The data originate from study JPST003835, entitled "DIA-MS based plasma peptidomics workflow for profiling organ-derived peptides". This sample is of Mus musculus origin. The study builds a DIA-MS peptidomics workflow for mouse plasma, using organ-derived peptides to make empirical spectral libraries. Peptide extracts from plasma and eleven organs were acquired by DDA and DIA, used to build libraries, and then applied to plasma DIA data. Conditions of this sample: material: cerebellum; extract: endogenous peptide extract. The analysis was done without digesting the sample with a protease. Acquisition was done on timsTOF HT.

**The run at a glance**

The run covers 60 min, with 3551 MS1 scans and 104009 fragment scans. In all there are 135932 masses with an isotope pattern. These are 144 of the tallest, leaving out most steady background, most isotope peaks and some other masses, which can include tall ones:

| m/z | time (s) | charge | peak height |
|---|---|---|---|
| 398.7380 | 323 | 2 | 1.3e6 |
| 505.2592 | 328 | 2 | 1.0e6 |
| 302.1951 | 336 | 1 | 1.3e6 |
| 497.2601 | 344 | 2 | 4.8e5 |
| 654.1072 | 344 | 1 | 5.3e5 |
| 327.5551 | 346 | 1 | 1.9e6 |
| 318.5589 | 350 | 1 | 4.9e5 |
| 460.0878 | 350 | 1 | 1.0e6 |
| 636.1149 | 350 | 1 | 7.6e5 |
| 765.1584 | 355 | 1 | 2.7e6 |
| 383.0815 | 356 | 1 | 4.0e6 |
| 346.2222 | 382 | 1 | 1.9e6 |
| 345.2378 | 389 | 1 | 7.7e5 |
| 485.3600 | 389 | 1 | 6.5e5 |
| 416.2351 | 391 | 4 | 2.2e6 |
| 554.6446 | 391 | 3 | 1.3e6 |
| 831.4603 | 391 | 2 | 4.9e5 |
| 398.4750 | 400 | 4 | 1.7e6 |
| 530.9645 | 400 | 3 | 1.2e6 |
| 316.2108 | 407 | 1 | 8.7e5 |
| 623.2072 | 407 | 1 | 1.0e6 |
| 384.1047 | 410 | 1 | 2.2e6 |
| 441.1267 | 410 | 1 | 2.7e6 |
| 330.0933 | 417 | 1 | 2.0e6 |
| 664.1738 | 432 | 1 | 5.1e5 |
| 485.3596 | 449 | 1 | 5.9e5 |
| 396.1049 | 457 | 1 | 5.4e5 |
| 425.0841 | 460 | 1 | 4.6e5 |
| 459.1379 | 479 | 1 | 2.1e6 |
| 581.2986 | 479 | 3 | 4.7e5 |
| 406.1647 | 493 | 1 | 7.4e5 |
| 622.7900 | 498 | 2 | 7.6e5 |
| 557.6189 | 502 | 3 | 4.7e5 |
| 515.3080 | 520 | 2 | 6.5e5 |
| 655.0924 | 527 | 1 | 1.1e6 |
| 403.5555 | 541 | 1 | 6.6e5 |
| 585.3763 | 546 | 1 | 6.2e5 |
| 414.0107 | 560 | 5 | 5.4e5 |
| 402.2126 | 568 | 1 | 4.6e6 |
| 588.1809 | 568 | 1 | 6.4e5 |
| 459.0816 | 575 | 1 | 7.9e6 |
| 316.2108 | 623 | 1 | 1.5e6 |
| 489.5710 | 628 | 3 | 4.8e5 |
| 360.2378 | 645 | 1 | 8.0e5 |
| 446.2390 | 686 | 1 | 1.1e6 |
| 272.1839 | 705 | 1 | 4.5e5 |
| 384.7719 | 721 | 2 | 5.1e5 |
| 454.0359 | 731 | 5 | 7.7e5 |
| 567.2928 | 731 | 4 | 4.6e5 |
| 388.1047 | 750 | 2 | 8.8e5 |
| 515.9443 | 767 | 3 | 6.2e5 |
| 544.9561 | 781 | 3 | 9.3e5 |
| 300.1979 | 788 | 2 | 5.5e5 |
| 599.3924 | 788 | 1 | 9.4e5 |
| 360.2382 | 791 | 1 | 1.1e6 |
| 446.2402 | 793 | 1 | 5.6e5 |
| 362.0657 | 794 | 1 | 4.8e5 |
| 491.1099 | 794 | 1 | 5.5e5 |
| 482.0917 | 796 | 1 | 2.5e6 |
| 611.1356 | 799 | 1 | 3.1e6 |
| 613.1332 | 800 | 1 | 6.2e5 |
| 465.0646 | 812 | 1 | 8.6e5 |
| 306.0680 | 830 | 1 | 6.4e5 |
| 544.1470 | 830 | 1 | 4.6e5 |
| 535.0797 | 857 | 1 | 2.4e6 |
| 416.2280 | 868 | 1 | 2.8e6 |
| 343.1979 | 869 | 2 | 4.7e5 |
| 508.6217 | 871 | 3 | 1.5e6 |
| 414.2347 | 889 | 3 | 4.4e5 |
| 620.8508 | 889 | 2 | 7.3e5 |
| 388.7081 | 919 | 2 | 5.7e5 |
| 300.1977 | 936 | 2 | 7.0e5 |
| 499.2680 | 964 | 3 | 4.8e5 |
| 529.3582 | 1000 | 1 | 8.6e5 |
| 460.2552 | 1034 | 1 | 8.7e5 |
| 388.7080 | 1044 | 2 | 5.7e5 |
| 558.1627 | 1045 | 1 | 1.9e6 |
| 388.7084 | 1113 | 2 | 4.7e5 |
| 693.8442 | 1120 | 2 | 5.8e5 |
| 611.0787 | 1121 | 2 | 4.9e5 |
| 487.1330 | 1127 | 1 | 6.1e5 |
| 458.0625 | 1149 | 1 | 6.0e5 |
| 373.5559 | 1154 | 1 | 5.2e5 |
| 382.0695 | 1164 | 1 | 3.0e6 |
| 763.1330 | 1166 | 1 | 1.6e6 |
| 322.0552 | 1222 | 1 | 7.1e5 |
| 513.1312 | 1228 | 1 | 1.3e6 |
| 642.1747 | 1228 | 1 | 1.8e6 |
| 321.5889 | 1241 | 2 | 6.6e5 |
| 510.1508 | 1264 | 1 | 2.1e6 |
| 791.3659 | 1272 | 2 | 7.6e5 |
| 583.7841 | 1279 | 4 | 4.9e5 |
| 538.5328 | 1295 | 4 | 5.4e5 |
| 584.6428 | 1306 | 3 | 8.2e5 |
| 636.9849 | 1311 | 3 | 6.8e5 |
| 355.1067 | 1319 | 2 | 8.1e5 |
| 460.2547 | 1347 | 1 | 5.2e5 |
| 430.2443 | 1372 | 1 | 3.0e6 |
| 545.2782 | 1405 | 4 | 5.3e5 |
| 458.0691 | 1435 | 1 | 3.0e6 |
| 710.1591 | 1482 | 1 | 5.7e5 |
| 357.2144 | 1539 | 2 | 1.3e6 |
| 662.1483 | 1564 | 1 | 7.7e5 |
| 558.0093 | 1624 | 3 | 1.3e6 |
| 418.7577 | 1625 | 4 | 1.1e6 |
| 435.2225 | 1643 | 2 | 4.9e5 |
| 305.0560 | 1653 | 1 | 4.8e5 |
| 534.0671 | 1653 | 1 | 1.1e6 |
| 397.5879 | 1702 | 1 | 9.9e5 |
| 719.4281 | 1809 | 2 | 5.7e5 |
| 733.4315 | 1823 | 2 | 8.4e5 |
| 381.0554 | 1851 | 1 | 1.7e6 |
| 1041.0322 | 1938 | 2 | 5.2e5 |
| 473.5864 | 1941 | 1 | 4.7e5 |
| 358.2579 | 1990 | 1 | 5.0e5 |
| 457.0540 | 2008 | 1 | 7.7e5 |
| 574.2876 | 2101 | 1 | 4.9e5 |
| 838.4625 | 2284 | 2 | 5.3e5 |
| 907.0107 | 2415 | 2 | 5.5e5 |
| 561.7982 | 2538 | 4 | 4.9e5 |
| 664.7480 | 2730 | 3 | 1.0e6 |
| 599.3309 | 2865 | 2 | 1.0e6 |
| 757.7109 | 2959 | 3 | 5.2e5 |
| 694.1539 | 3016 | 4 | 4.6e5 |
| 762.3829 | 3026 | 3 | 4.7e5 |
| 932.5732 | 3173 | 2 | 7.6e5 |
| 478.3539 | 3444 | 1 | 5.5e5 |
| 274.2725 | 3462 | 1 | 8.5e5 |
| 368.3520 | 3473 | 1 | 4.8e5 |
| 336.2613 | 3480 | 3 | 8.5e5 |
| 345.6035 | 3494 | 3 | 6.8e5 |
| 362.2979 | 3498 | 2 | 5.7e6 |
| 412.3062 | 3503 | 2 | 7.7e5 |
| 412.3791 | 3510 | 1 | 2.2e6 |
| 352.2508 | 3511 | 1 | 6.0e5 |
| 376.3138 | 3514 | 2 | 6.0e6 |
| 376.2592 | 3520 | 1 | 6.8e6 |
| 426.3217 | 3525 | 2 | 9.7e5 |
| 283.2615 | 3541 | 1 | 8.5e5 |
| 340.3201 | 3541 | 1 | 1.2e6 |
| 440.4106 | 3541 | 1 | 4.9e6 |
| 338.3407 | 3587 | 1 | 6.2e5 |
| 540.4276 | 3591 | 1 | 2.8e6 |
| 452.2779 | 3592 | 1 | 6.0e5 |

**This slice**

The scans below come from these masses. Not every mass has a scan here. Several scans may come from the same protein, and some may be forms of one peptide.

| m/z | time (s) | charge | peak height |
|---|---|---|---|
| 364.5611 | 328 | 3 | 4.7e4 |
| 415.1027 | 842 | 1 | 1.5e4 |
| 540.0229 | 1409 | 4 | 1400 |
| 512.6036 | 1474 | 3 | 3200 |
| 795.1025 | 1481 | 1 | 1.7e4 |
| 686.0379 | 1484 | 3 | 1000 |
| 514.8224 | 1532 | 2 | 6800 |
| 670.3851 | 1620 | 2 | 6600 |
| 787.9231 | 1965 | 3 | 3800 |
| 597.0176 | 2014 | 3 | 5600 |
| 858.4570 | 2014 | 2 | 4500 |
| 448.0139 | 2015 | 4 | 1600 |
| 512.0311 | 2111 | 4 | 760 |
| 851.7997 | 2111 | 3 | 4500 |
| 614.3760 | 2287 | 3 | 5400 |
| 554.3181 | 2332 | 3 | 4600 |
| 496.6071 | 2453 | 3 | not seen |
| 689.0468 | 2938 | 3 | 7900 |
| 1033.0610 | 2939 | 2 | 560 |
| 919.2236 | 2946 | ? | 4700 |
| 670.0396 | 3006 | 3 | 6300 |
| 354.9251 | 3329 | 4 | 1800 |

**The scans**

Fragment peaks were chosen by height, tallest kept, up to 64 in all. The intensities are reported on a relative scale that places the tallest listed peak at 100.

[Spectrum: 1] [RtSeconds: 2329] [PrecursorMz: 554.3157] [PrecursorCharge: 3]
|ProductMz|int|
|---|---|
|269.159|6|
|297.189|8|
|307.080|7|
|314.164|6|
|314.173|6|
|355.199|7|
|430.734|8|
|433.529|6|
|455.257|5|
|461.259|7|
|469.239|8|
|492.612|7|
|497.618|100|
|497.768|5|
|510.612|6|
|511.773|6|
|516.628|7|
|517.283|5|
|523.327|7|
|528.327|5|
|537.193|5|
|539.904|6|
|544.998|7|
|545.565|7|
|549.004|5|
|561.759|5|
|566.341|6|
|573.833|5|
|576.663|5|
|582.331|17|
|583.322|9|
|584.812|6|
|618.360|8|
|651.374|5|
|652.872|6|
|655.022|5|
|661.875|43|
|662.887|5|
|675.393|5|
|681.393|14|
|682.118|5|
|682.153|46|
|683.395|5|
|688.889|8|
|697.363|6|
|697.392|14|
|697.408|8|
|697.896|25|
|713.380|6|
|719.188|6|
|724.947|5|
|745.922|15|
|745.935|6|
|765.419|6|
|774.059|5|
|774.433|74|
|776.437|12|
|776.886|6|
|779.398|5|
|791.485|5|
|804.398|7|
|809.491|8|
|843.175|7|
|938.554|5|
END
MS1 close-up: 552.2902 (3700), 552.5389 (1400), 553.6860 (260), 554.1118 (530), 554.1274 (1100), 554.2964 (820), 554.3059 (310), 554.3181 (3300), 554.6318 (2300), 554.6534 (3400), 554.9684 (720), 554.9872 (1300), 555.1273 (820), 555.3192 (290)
Suggested sequence: IGPASQGLQKVLEALH
Certainty: 0.99
Annotation:
269.159  y2
314.173  int(LEA)
469.239  y4
497.618  y14+++
582.331  y5
618.360  y11++
652.872  b13-NH3++
661.875  y12++
681.393  y6
688.889  y13-NH3++
697.392  y13++
745.922  y14++
765.419  y15-H2O++
774.433  y15++
791.485  y7-H2O
809.491  y7

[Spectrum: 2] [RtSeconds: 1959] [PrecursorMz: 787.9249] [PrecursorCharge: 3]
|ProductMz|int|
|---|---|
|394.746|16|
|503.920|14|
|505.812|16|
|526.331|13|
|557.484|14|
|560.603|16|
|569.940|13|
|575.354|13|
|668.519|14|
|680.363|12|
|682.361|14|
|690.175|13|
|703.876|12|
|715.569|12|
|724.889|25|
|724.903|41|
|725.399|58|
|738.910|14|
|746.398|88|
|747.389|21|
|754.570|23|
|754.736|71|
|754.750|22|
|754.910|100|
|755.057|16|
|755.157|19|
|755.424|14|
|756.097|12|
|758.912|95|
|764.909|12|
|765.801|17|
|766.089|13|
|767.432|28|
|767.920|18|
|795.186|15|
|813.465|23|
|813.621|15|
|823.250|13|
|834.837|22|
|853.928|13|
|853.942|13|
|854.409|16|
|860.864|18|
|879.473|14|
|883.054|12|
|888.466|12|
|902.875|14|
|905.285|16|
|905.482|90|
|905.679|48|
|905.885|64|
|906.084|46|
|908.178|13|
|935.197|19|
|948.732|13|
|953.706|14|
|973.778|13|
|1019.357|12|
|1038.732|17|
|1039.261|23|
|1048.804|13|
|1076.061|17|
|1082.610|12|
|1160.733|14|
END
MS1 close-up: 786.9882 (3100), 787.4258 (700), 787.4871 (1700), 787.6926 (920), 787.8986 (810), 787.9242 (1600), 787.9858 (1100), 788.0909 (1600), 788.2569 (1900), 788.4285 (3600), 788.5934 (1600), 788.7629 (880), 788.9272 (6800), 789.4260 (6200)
Suggested sequence: none found

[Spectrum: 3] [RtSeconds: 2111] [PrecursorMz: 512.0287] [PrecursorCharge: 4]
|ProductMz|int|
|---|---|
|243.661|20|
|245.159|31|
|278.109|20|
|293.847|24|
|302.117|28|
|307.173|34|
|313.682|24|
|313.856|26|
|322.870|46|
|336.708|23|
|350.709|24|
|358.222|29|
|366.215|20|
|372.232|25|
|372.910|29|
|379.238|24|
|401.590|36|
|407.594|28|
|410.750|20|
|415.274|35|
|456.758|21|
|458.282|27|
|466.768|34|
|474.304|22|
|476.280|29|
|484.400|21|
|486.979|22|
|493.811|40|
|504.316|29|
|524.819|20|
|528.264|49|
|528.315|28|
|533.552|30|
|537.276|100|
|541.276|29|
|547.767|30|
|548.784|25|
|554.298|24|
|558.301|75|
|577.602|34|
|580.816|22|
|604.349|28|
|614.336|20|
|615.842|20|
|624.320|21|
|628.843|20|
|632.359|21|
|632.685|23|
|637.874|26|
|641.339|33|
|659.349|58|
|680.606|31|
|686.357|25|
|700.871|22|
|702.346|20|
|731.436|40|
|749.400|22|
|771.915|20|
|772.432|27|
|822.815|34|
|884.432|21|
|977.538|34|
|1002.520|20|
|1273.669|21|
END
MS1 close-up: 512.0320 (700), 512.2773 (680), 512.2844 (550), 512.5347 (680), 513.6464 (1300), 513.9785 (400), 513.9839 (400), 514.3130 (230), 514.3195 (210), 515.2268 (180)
Suggested sequence: RKSADTLWDIQKDLKDL
Certainty: 0.90
Annotation:
366.215  y6++
372.232  b3
528.264  b9-H2O++
537.276  b9++
541.276  b5-NH3
558.301  b5
641.339  b6-H2O
659.349  b6
731.436  y6
772.432  b7
1273.669  y10

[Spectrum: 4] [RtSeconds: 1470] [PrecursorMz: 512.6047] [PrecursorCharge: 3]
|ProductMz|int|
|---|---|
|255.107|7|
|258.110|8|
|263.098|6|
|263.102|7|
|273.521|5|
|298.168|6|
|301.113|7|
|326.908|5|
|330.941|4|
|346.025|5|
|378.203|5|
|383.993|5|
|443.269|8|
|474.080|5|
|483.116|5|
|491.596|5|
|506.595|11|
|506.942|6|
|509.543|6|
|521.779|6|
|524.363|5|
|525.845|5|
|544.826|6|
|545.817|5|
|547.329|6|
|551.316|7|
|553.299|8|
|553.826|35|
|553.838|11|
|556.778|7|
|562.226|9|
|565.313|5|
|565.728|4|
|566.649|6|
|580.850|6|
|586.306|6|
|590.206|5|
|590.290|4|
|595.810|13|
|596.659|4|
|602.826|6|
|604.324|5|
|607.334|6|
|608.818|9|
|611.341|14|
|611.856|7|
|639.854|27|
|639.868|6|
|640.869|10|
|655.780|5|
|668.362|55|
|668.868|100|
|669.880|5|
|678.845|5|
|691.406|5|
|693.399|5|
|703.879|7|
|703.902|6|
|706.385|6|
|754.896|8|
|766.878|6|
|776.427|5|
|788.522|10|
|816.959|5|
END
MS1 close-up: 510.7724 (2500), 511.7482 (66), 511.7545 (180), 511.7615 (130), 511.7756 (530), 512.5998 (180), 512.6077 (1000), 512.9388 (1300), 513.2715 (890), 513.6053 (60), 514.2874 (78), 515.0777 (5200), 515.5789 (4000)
Suggested sequence: (+42.01)-SAGGDFGNPLRKFK
Certainty: 0.90
Annotation:
258.110  b3
301.113  int(AGGD)
443.269  y7-NH3++
506.595  prec-H2O+++
553.826  y9++
602.826  y10-NH3++
611.341  y10++
639.854  y11++
668.362  y12++
703.879  y13++
788.522  y6

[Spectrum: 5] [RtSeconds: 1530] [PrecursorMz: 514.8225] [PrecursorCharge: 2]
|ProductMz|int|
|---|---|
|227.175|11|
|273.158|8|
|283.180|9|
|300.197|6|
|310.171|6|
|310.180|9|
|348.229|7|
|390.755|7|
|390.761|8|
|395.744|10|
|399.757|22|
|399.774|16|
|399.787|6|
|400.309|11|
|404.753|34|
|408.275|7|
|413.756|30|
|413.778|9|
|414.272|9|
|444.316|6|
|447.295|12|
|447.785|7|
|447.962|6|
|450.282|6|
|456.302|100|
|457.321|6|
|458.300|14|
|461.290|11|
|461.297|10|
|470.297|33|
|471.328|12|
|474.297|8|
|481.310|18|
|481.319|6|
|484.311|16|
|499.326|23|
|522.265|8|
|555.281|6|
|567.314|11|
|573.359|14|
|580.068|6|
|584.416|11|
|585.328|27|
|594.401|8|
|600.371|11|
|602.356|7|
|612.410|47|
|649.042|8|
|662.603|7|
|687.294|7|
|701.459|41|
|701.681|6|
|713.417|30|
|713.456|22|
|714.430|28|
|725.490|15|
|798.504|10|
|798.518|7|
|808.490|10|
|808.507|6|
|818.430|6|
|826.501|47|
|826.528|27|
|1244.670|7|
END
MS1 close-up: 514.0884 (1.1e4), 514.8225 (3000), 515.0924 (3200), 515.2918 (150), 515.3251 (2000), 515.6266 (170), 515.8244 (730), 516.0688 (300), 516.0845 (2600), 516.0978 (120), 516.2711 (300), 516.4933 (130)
Suggested sequence: (+42.01)-ATLKEKLIA
Certainty: 0.99
Annotation:
300.197  a3
310.180  b3-H2O
404.753  b7-H2O++
413.756  b7++
444.316  y4
458.300  y8++
461.290  b8-H2O++
470.297  b8++
484.311  int(EKLI)
499.326  int(LKEK)
567.314  b5-H2O
573.359  y5
585.328  b5
701.459  y6
713.417  b6
798.504  a7
808.490  b7-H2O
826.501  b7

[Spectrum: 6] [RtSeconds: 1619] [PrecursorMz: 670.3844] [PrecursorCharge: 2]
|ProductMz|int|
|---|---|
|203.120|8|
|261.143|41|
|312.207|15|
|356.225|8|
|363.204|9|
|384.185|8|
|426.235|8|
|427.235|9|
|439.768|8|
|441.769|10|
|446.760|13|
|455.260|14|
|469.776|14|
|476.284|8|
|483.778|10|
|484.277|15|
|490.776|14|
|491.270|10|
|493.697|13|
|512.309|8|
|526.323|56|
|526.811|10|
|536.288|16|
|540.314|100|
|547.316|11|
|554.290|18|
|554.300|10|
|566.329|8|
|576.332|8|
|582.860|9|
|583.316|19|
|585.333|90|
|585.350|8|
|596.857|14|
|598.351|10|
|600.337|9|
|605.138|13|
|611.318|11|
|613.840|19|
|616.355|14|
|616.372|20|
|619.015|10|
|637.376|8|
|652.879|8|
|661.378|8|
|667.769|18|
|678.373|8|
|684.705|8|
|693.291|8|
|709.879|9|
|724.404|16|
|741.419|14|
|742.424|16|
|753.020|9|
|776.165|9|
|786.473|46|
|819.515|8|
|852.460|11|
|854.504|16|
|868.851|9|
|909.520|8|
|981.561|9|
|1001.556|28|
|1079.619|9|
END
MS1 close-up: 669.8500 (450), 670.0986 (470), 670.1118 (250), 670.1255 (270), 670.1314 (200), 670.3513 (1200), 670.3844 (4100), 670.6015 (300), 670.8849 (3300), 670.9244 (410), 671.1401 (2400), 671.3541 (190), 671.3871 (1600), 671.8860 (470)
Suggested sequence: IGPASQGLQKVLE
Certainty: 0.99
Annotation:
261.143  y2
356.225  y6-H2O++
384.185  int(PASQ)
426.235  b5
490.776  b10++
536.288  b6-H2O
540.314  b11++
554.290  b6
576.332  y11-H2O++
583.316  a7
585.333  y11++
596.857  b12++
598.351  y5-H2O
611.318  b7
613.840  y12++
616.372  y5
661.378  prec-H2O++
724.404  b8
786.473  y7
852.460  b9
1001.556  y9
1079.619  b11

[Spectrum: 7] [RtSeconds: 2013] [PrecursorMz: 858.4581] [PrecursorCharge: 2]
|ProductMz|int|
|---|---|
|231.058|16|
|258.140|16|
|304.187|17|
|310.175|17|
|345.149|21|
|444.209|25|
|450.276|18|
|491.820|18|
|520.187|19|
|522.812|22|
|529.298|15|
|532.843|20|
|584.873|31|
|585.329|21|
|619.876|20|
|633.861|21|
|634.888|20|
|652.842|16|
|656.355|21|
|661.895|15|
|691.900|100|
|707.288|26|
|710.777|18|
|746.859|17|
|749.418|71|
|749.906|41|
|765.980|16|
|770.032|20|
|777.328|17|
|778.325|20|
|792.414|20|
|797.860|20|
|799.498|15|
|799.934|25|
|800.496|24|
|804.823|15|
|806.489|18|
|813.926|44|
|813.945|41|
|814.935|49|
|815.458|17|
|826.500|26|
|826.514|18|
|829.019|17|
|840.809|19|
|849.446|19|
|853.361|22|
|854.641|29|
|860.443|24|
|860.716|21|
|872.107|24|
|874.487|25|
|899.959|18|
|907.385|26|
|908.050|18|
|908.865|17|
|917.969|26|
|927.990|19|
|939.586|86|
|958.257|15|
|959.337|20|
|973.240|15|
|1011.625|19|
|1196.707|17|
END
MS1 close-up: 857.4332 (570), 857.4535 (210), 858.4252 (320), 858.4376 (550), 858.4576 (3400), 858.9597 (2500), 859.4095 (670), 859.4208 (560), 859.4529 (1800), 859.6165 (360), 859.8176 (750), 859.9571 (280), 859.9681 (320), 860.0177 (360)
Against scan 5, the neutral mass is about 687.27 Da heavier. Shared peaks include scan 5's b5 and b7. Moved by the same mass, divided by the ion's charge: scan 5's b8++ to 813.926 (b15++ here).
Suggested sequence: (+42.01)-ATLKEKLIASVADDEA
Certainty: 0.90
Annotation:
310.175  b3-H2O
520.187  y5
585.329  b5
691.900  b13++
749.418  b14++
777.328  y8
813.926  b15++
826.500  b7
849.446  prec-H2O++
939.586  b8
1196.707  b11

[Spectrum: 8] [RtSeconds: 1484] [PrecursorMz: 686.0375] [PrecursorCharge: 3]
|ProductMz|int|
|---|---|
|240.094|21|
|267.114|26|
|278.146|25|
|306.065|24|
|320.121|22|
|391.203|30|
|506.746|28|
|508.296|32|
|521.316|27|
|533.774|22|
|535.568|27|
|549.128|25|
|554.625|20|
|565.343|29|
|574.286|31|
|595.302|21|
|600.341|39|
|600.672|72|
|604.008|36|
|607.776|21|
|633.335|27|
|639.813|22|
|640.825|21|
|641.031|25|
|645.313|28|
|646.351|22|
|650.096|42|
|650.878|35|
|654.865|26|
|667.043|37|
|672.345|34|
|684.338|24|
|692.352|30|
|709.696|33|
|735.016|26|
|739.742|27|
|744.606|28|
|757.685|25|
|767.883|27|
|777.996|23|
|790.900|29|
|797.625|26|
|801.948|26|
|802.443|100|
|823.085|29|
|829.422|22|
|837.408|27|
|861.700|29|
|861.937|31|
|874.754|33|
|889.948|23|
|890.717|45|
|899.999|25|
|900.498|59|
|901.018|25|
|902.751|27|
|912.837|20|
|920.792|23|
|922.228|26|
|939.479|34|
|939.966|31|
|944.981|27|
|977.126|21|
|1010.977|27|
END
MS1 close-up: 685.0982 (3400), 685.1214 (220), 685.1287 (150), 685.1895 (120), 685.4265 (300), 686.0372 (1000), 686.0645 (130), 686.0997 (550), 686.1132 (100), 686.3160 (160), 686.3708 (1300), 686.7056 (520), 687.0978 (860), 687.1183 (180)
Suggested sequence: EQPVVDTATATEQAKQLVK
Certainty: 0.60
Annotation:
240.094  b2-H2O
600.341  y11-NH3++
801.948  y15++
899.999  y17++

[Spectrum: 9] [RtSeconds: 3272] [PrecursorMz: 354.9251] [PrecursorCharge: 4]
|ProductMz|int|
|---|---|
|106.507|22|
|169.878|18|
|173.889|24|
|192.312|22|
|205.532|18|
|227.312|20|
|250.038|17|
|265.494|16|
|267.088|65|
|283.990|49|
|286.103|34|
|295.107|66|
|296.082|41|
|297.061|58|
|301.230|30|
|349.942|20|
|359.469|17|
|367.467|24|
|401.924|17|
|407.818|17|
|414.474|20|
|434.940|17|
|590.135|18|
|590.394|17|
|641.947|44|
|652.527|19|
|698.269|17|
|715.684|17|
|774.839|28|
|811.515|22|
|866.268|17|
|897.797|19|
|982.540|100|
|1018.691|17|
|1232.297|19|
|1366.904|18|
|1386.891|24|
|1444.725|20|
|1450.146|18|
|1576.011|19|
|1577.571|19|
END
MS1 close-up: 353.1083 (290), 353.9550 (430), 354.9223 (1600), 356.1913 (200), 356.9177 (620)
Suggested sequence: not identified

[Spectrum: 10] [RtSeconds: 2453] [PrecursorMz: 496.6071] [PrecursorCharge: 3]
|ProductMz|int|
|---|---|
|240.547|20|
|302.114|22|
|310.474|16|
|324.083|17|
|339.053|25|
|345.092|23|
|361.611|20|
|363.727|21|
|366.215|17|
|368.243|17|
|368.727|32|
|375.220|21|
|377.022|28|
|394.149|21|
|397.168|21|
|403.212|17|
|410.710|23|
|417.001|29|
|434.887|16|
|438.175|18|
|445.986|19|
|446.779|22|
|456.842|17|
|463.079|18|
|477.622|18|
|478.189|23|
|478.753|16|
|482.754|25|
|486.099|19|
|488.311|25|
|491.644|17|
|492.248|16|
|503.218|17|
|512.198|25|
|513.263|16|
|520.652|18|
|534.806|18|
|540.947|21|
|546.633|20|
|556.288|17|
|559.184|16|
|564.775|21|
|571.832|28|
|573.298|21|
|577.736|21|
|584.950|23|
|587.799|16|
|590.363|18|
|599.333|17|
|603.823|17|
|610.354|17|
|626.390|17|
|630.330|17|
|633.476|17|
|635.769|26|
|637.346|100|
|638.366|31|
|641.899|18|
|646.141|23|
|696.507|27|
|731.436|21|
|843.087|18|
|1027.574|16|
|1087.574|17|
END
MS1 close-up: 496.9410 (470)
Suggested sequence: TLWDIQKDLKDL
Certainty: 0.90
Annotation:
366.215  y6++
375.220  y3
488.311  y4
492.248  b8-NH3++
637.346  y10++
731.436  y6

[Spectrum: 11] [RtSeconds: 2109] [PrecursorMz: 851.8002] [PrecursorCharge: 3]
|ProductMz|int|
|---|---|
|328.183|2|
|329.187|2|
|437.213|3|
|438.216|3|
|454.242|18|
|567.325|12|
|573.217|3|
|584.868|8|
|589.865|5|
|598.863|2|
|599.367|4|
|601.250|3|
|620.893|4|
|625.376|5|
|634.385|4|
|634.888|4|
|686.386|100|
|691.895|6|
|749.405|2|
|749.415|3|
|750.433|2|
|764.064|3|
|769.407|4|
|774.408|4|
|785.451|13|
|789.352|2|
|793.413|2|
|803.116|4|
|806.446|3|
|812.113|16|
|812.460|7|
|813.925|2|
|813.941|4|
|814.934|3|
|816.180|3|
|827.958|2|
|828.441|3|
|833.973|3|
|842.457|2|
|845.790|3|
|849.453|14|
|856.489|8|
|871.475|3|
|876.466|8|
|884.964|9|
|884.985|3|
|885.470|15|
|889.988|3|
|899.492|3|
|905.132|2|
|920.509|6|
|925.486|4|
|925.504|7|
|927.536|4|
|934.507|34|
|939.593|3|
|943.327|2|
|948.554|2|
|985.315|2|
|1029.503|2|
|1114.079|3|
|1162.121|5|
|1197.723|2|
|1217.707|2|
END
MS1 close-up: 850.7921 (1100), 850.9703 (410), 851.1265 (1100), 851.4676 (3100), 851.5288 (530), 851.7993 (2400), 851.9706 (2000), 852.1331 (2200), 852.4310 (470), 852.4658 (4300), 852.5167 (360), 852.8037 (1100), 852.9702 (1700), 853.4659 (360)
Compared with scan 7, this peptide measures about 837.48 Da heavier. Recurring here: that scan's b8, b13++, b14++ and b15++.
Suggested sequence: (+42.01)-ATLKEKLIASVADDEAAVPNNKIT
Certainty: 0.90
Annotation:
328.183  b3
454.242  int(PNNK)
567.325  int(PNNKI)
589.865  b11-H2O++
598.863  b11++
625.376  b12-H2O++
634.385  b12++
634.888  b12++ isotope
686.386  y6
691.895  b13++
749.415  b14++
785.451  y7
813.941  b15++
845.790  prec-H2O+++
849.453  b16++
856.489  y8
876.466  b17-NH3++
884.964  b17++
885.470  b17++ isotope
925.504  b18-H2O++
927.536  y9
934.507  b18++
939.593  b8

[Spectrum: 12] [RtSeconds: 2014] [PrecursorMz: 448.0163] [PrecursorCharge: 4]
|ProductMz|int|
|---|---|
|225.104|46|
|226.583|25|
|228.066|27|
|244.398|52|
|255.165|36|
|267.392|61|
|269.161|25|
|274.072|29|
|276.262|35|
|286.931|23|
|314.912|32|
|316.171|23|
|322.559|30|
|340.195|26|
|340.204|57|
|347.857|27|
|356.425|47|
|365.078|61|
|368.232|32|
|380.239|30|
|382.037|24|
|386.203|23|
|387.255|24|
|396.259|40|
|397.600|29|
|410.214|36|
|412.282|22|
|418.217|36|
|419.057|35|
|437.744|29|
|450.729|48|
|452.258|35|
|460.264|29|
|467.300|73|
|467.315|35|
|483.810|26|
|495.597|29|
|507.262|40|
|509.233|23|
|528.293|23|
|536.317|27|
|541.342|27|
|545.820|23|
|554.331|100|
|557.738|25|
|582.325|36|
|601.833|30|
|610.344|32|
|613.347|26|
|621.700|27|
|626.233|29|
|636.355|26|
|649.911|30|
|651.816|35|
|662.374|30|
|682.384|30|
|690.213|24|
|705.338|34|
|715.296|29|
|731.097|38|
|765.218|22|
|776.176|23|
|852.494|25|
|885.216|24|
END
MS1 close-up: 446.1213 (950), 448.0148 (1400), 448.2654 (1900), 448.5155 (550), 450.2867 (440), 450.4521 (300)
Suggested sequence: KIGPASQGLQKVLEALH
Certainty: 0.99
Annotation:
269.161  y2
340.195  y3
386.203  int(SQGL)
396.259  b4
460.264  y8-H2O++
467.300  b5
536.317  b6-H2O
545.820  b11-H2O++
554.331  b6
582.325  y5
682.384  b7
852.494  b9

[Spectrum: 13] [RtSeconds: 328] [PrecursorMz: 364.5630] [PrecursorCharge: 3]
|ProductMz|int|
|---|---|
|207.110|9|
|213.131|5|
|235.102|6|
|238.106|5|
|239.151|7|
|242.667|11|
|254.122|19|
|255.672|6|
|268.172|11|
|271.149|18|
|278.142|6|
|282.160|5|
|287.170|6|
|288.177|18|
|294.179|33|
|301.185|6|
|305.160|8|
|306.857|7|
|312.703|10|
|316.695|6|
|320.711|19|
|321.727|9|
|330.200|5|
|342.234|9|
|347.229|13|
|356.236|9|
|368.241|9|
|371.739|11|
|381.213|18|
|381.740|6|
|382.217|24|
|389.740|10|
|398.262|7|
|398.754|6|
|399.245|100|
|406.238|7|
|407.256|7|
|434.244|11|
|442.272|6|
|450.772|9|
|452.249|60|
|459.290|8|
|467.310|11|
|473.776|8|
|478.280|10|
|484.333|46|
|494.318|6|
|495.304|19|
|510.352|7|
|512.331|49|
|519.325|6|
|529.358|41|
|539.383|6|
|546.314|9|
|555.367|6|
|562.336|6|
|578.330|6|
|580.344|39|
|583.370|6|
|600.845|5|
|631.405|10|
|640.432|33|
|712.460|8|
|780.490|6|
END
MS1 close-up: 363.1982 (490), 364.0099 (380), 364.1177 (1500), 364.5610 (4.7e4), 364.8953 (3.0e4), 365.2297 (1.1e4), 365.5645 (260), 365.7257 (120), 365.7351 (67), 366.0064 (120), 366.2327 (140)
Suggested sequence: NRKIKASFK
Certainty: 0.99
Annotation:
254.122  b2-NH3
271.149  b2
282.160  y5-NH3++
287.170  int(KAS)
294.179  y2
320.711  b5++
347.229  b6-H2O++
356.236  b6++
381.213  y3
382.217  b3-NH3
399.245  b3
434.244  y4-H2O
452.249  y4
484.333  a4
494.318  b4-H2O
495.304  b4-NH3
512.331  b4
562.336  y5-H2O
580.344  y5
640.432  b5
780.490  b7-H2O

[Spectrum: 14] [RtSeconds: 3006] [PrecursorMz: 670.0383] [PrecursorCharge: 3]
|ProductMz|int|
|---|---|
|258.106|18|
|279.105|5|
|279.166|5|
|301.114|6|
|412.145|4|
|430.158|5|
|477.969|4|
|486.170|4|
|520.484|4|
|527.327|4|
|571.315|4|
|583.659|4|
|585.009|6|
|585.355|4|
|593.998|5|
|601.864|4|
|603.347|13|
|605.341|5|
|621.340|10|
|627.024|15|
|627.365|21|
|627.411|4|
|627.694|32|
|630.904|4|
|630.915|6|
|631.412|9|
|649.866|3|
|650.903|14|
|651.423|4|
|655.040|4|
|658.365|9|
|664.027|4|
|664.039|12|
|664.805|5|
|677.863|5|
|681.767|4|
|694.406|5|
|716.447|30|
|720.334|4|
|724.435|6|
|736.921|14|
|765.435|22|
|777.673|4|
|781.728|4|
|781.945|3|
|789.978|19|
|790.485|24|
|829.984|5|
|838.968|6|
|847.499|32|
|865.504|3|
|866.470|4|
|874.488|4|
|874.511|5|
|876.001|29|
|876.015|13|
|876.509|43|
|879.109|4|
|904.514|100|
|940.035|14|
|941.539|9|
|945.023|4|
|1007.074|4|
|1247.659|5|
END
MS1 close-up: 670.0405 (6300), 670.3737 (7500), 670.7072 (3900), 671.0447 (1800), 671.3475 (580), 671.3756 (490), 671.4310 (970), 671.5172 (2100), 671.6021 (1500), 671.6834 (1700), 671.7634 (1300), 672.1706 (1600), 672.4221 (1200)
Relative to scan 4, the neutral mass is about 472.30 Da heavier. Shared peaks include that scan's b3. Moved by the same mass, divided by the ion's charge: that scan's y9++ to 789.978 (y13++ here), y10++ to 847.499 (y14++ here), y11++ to 876.001 (y15++ here), y12++ to 904.514 (y16++ here), y13++ to 940.035 (y17++ here).
Suggested sequence: (+42.01)-SAGGDFGNPLRKFKLVFL
Certainty: 0.90
Annotation:
258.106  b3
279.166  y2
301.114  int(AGGD)
412.145  b5-H2O
430.158  b5
603.347  y16+++
627.024  y17+++
630.915  y10++
631.412  y10++ isotope
664.039  prec-H2O+++
716.447  y12++
789.978  y13++
790.485  y13++ isotope
838.968  y14-NH3++
847.499  y14++
876.001  y15++
876.509  y15++ isotope
904.514  y16++
940.035  y17++

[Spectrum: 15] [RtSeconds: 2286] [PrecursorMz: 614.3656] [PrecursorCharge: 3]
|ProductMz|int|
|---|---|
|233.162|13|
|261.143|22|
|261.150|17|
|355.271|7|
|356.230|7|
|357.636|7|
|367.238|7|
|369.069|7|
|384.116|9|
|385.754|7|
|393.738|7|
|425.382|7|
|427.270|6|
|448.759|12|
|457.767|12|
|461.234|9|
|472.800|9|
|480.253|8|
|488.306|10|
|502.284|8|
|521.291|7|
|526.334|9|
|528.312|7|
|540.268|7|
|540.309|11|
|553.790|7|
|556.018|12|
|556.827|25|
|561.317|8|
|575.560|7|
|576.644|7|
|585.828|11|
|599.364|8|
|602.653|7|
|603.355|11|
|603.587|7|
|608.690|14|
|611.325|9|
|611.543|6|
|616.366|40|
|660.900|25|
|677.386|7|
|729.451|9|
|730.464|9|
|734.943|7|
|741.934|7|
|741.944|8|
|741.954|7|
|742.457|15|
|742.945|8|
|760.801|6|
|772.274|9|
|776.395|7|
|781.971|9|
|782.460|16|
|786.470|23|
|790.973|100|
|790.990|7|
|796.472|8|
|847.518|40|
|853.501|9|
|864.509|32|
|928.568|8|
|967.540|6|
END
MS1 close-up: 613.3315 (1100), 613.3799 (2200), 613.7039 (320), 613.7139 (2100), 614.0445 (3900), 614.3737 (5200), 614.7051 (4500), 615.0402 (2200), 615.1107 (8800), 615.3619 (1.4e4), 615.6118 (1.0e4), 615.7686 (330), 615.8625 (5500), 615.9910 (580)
Relative to scan 6, the neutral mass is about 501.32 Da heavier. The peaks in common include that scan's y2, y5 and y7. Moved by the same mass, divided by the ion's charge: scan 6's b11++ to 790.973 (b15++ here), b12++ to 847.518 (b16++ here), y12++ to 864.509 (y16++ here).
Suggested sequence: IFLKIGPASQGLQKVLE
Certainty: 0.99
Annotation:
233.162  a2
261.143  y2
355.271  int(LKI)
356.230  b3-H2O
393.738  y7++
448.759  y8-H2O++
457.767  y8++
488.306  y4
528.312  b10++
556.827  b11++
608.690  prec-NH3+++
616.366  y5
677.386  b13++
729.451  y6
781.971  b15-H2O++
782.460  b15-NH3++
786.470  y7
790.973  b15++
847.518  b16++
864.509  y16++

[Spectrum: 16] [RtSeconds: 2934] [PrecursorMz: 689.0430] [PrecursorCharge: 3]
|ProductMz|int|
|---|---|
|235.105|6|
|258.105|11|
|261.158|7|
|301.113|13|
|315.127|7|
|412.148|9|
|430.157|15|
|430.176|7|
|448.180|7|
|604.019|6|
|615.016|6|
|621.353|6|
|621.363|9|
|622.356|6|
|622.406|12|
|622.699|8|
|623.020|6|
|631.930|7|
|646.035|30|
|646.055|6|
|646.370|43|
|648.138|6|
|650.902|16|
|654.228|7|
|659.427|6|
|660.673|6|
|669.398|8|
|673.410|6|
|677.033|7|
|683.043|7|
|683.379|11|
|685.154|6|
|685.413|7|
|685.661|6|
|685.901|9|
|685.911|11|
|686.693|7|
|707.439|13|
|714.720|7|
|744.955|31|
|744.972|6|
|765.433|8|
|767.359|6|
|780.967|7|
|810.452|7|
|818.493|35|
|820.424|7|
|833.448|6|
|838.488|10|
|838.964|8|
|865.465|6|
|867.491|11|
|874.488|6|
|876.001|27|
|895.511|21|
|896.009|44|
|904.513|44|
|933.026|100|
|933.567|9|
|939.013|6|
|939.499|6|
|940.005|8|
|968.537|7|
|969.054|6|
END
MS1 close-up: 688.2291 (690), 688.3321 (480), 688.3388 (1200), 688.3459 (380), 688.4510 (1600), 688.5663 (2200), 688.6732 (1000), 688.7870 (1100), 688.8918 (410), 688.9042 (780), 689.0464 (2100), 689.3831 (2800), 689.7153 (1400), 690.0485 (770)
Against scan 14, this peptide measures about 57.01 Da heavier. The peaks in common include scan 14's b3 and b5. Shifted by that mass, divided by the ion's charge: scan 14's y10++ to 659.427 (y11++ here), y12++ to 744.955 (y13++ here), y13++ to 818.493 (y14++ here), y14++ to 876.001 (y15++ here), y15++ to 904.513 (y16++ here).
Suggested sequence: (+42.01)-SAGGDFGNPLRKFKLVFLG
Certainty: 0.99
Annotation:
258.105  b3
261.158  int(FL)
301.113  int(AGGD)
315.127  b4
412.148  b5-H2O
430.157  b5
622.356  y17+++
646.035  y18+++
646.370  y18+++ isotope
650.902  y11-NH3++
659.427  y11++
683.043  prec-H2O+++
683.379  prec-NH3+++
744.955  y13++
818.493  y14++
865.465  b16++
867.491  y15-NH3++
876.001  y15++
895.511  y16-H2O++
896.009  y16-NH3++
904.513  y16++
933.026  y17++
939.013  b17++
968.537  y18++

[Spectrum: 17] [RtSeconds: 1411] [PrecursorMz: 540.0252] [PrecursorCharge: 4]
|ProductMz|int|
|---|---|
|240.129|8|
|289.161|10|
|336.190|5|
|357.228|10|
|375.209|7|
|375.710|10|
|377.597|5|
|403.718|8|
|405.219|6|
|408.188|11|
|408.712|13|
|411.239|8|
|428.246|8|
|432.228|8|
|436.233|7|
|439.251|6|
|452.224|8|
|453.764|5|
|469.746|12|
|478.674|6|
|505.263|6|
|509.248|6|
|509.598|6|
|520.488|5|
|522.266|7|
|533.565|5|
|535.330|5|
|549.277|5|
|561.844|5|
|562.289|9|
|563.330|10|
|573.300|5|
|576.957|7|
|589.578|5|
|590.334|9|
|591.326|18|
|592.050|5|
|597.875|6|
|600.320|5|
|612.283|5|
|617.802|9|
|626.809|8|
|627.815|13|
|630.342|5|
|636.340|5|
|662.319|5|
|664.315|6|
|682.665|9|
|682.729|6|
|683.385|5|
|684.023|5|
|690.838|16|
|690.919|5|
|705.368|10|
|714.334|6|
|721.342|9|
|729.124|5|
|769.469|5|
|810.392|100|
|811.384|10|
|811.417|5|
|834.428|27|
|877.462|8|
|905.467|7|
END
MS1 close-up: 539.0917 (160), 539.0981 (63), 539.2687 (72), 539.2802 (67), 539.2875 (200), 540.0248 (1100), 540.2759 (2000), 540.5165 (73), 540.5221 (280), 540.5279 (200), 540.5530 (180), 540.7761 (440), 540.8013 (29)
Suggested sequence: no confident match

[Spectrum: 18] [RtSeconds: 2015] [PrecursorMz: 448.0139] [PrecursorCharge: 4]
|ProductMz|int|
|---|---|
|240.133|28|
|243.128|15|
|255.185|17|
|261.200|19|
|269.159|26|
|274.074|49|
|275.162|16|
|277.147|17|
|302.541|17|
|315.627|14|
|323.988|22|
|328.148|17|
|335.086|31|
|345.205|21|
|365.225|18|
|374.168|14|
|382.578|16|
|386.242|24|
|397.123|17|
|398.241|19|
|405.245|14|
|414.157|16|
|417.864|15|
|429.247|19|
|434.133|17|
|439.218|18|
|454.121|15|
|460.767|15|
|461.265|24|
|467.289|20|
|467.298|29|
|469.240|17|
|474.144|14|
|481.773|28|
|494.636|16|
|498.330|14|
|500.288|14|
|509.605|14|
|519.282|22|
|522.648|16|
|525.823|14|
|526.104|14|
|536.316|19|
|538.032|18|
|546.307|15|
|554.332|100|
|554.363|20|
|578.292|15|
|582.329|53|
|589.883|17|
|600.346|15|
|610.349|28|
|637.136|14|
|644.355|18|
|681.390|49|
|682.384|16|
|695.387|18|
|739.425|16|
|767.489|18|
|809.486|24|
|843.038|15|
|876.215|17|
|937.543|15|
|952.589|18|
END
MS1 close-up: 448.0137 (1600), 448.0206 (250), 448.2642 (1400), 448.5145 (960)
Same precursor as scan 12 and at about the same time. Shared peaks include scan 12's b5, b6, b7, y2 and y5.
Suggested sequence: KIGPASQGLQKVLEALH
Certainty: 0.99
Annotation:
269.159  y2
405.245  y7++
460.767  y8-NH3++
467.298  b5
469.240  y4
481.773  b10-H2O++
525.823  y9++
536.316  b6-H2O
546.307  b11-NH3++
554.332  b6
582.329  y5
681.390  y6
682.384  b7
809.486  y7
937.543  y8

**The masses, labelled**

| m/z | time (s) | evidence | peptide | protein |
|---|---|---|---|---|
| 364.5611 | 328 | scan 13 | NRKIKASFK | Ca2 |
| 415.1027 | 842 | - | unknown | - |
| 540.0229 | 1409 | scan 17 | unknown | - |
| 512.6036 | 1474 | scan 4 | (+42.01)-SAGGDFGNPLRKFK | Rab6a (or a close relative) |
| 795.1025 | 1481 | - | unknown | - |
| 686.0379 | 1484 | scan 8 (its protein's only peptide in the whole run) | EQPVVDTATATEQAKQLVK (uncertain) | Nelfe, if the peptide is right (rests on one peptide) |
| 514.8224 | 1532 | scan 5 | (+42.01)-ATLKEKLIA | Ldhb |
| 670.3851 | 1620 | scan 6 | IGPASQGLQKVLE | Ca2 |
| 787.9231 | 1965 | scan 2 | unknown | - |
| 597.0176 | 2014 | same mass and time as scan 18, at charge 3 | KIGPASQGLQKVLEALH | Ca2 |
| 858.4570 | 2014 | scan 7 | (+42.01)-ATLKEKLIASVADDEA | Ldhb |
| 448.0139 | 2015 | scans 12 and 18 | KIGPASQGLQKVLEALH | Ca2 |
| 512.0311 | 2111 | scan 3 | RKSADTLWDIQKDLKDL | Ldhb |
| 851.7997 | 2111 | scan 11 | (+42.01)-ATLKEKLIASVADDEAAVPNNKIT | Ldhb |
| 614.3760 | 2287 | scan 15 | IFLKIGPASQGLQKVLE | Ca2 |
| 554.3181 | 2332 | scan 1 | IGPASQGLQKVLEALH | Ca2 |
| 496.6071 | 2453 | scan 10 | TLWDIQKDLKDL | Ldhb |
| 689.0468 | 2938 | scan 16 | (+42.01)-SAGGDFGNPLRKFKLVFLG | Rab6a (or a close relative) |
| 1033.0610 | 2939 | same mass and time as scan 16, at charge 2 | (+42.01)-SAGGDFGNPLRKFKLVFLG | Rab6a (or a close relative) |
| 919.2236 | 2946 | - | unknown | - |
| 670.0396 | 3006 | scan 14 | (+42.01)-SAGGDFGNPLRKFKLVFL | Rab6a (or a close relative) |
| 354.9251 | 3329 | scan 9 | unknown | - |

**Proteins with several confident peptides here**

- Scans 1, 6, 12, 13, 15 and 18: 5 peptides of Carbonic anhydrase 2 (Ca2, P00920). These scans cover residues 145-164 and 252-260 of its 260 residues.
- Scans 3, 5, 7, 10 and 11: 5 peptides of L-lactate dehydrogenase B chain (Ldhb, P16125). These scans cover residues 2-25 and 318-334 of its 334 residues.
- Scans 4, 14 and 16: 3 peptides of Ras-related protein Rab-6A (Rab6a, P35279). These scans cover residues 2-20 of its 208 residues. Each could also come from a close relative.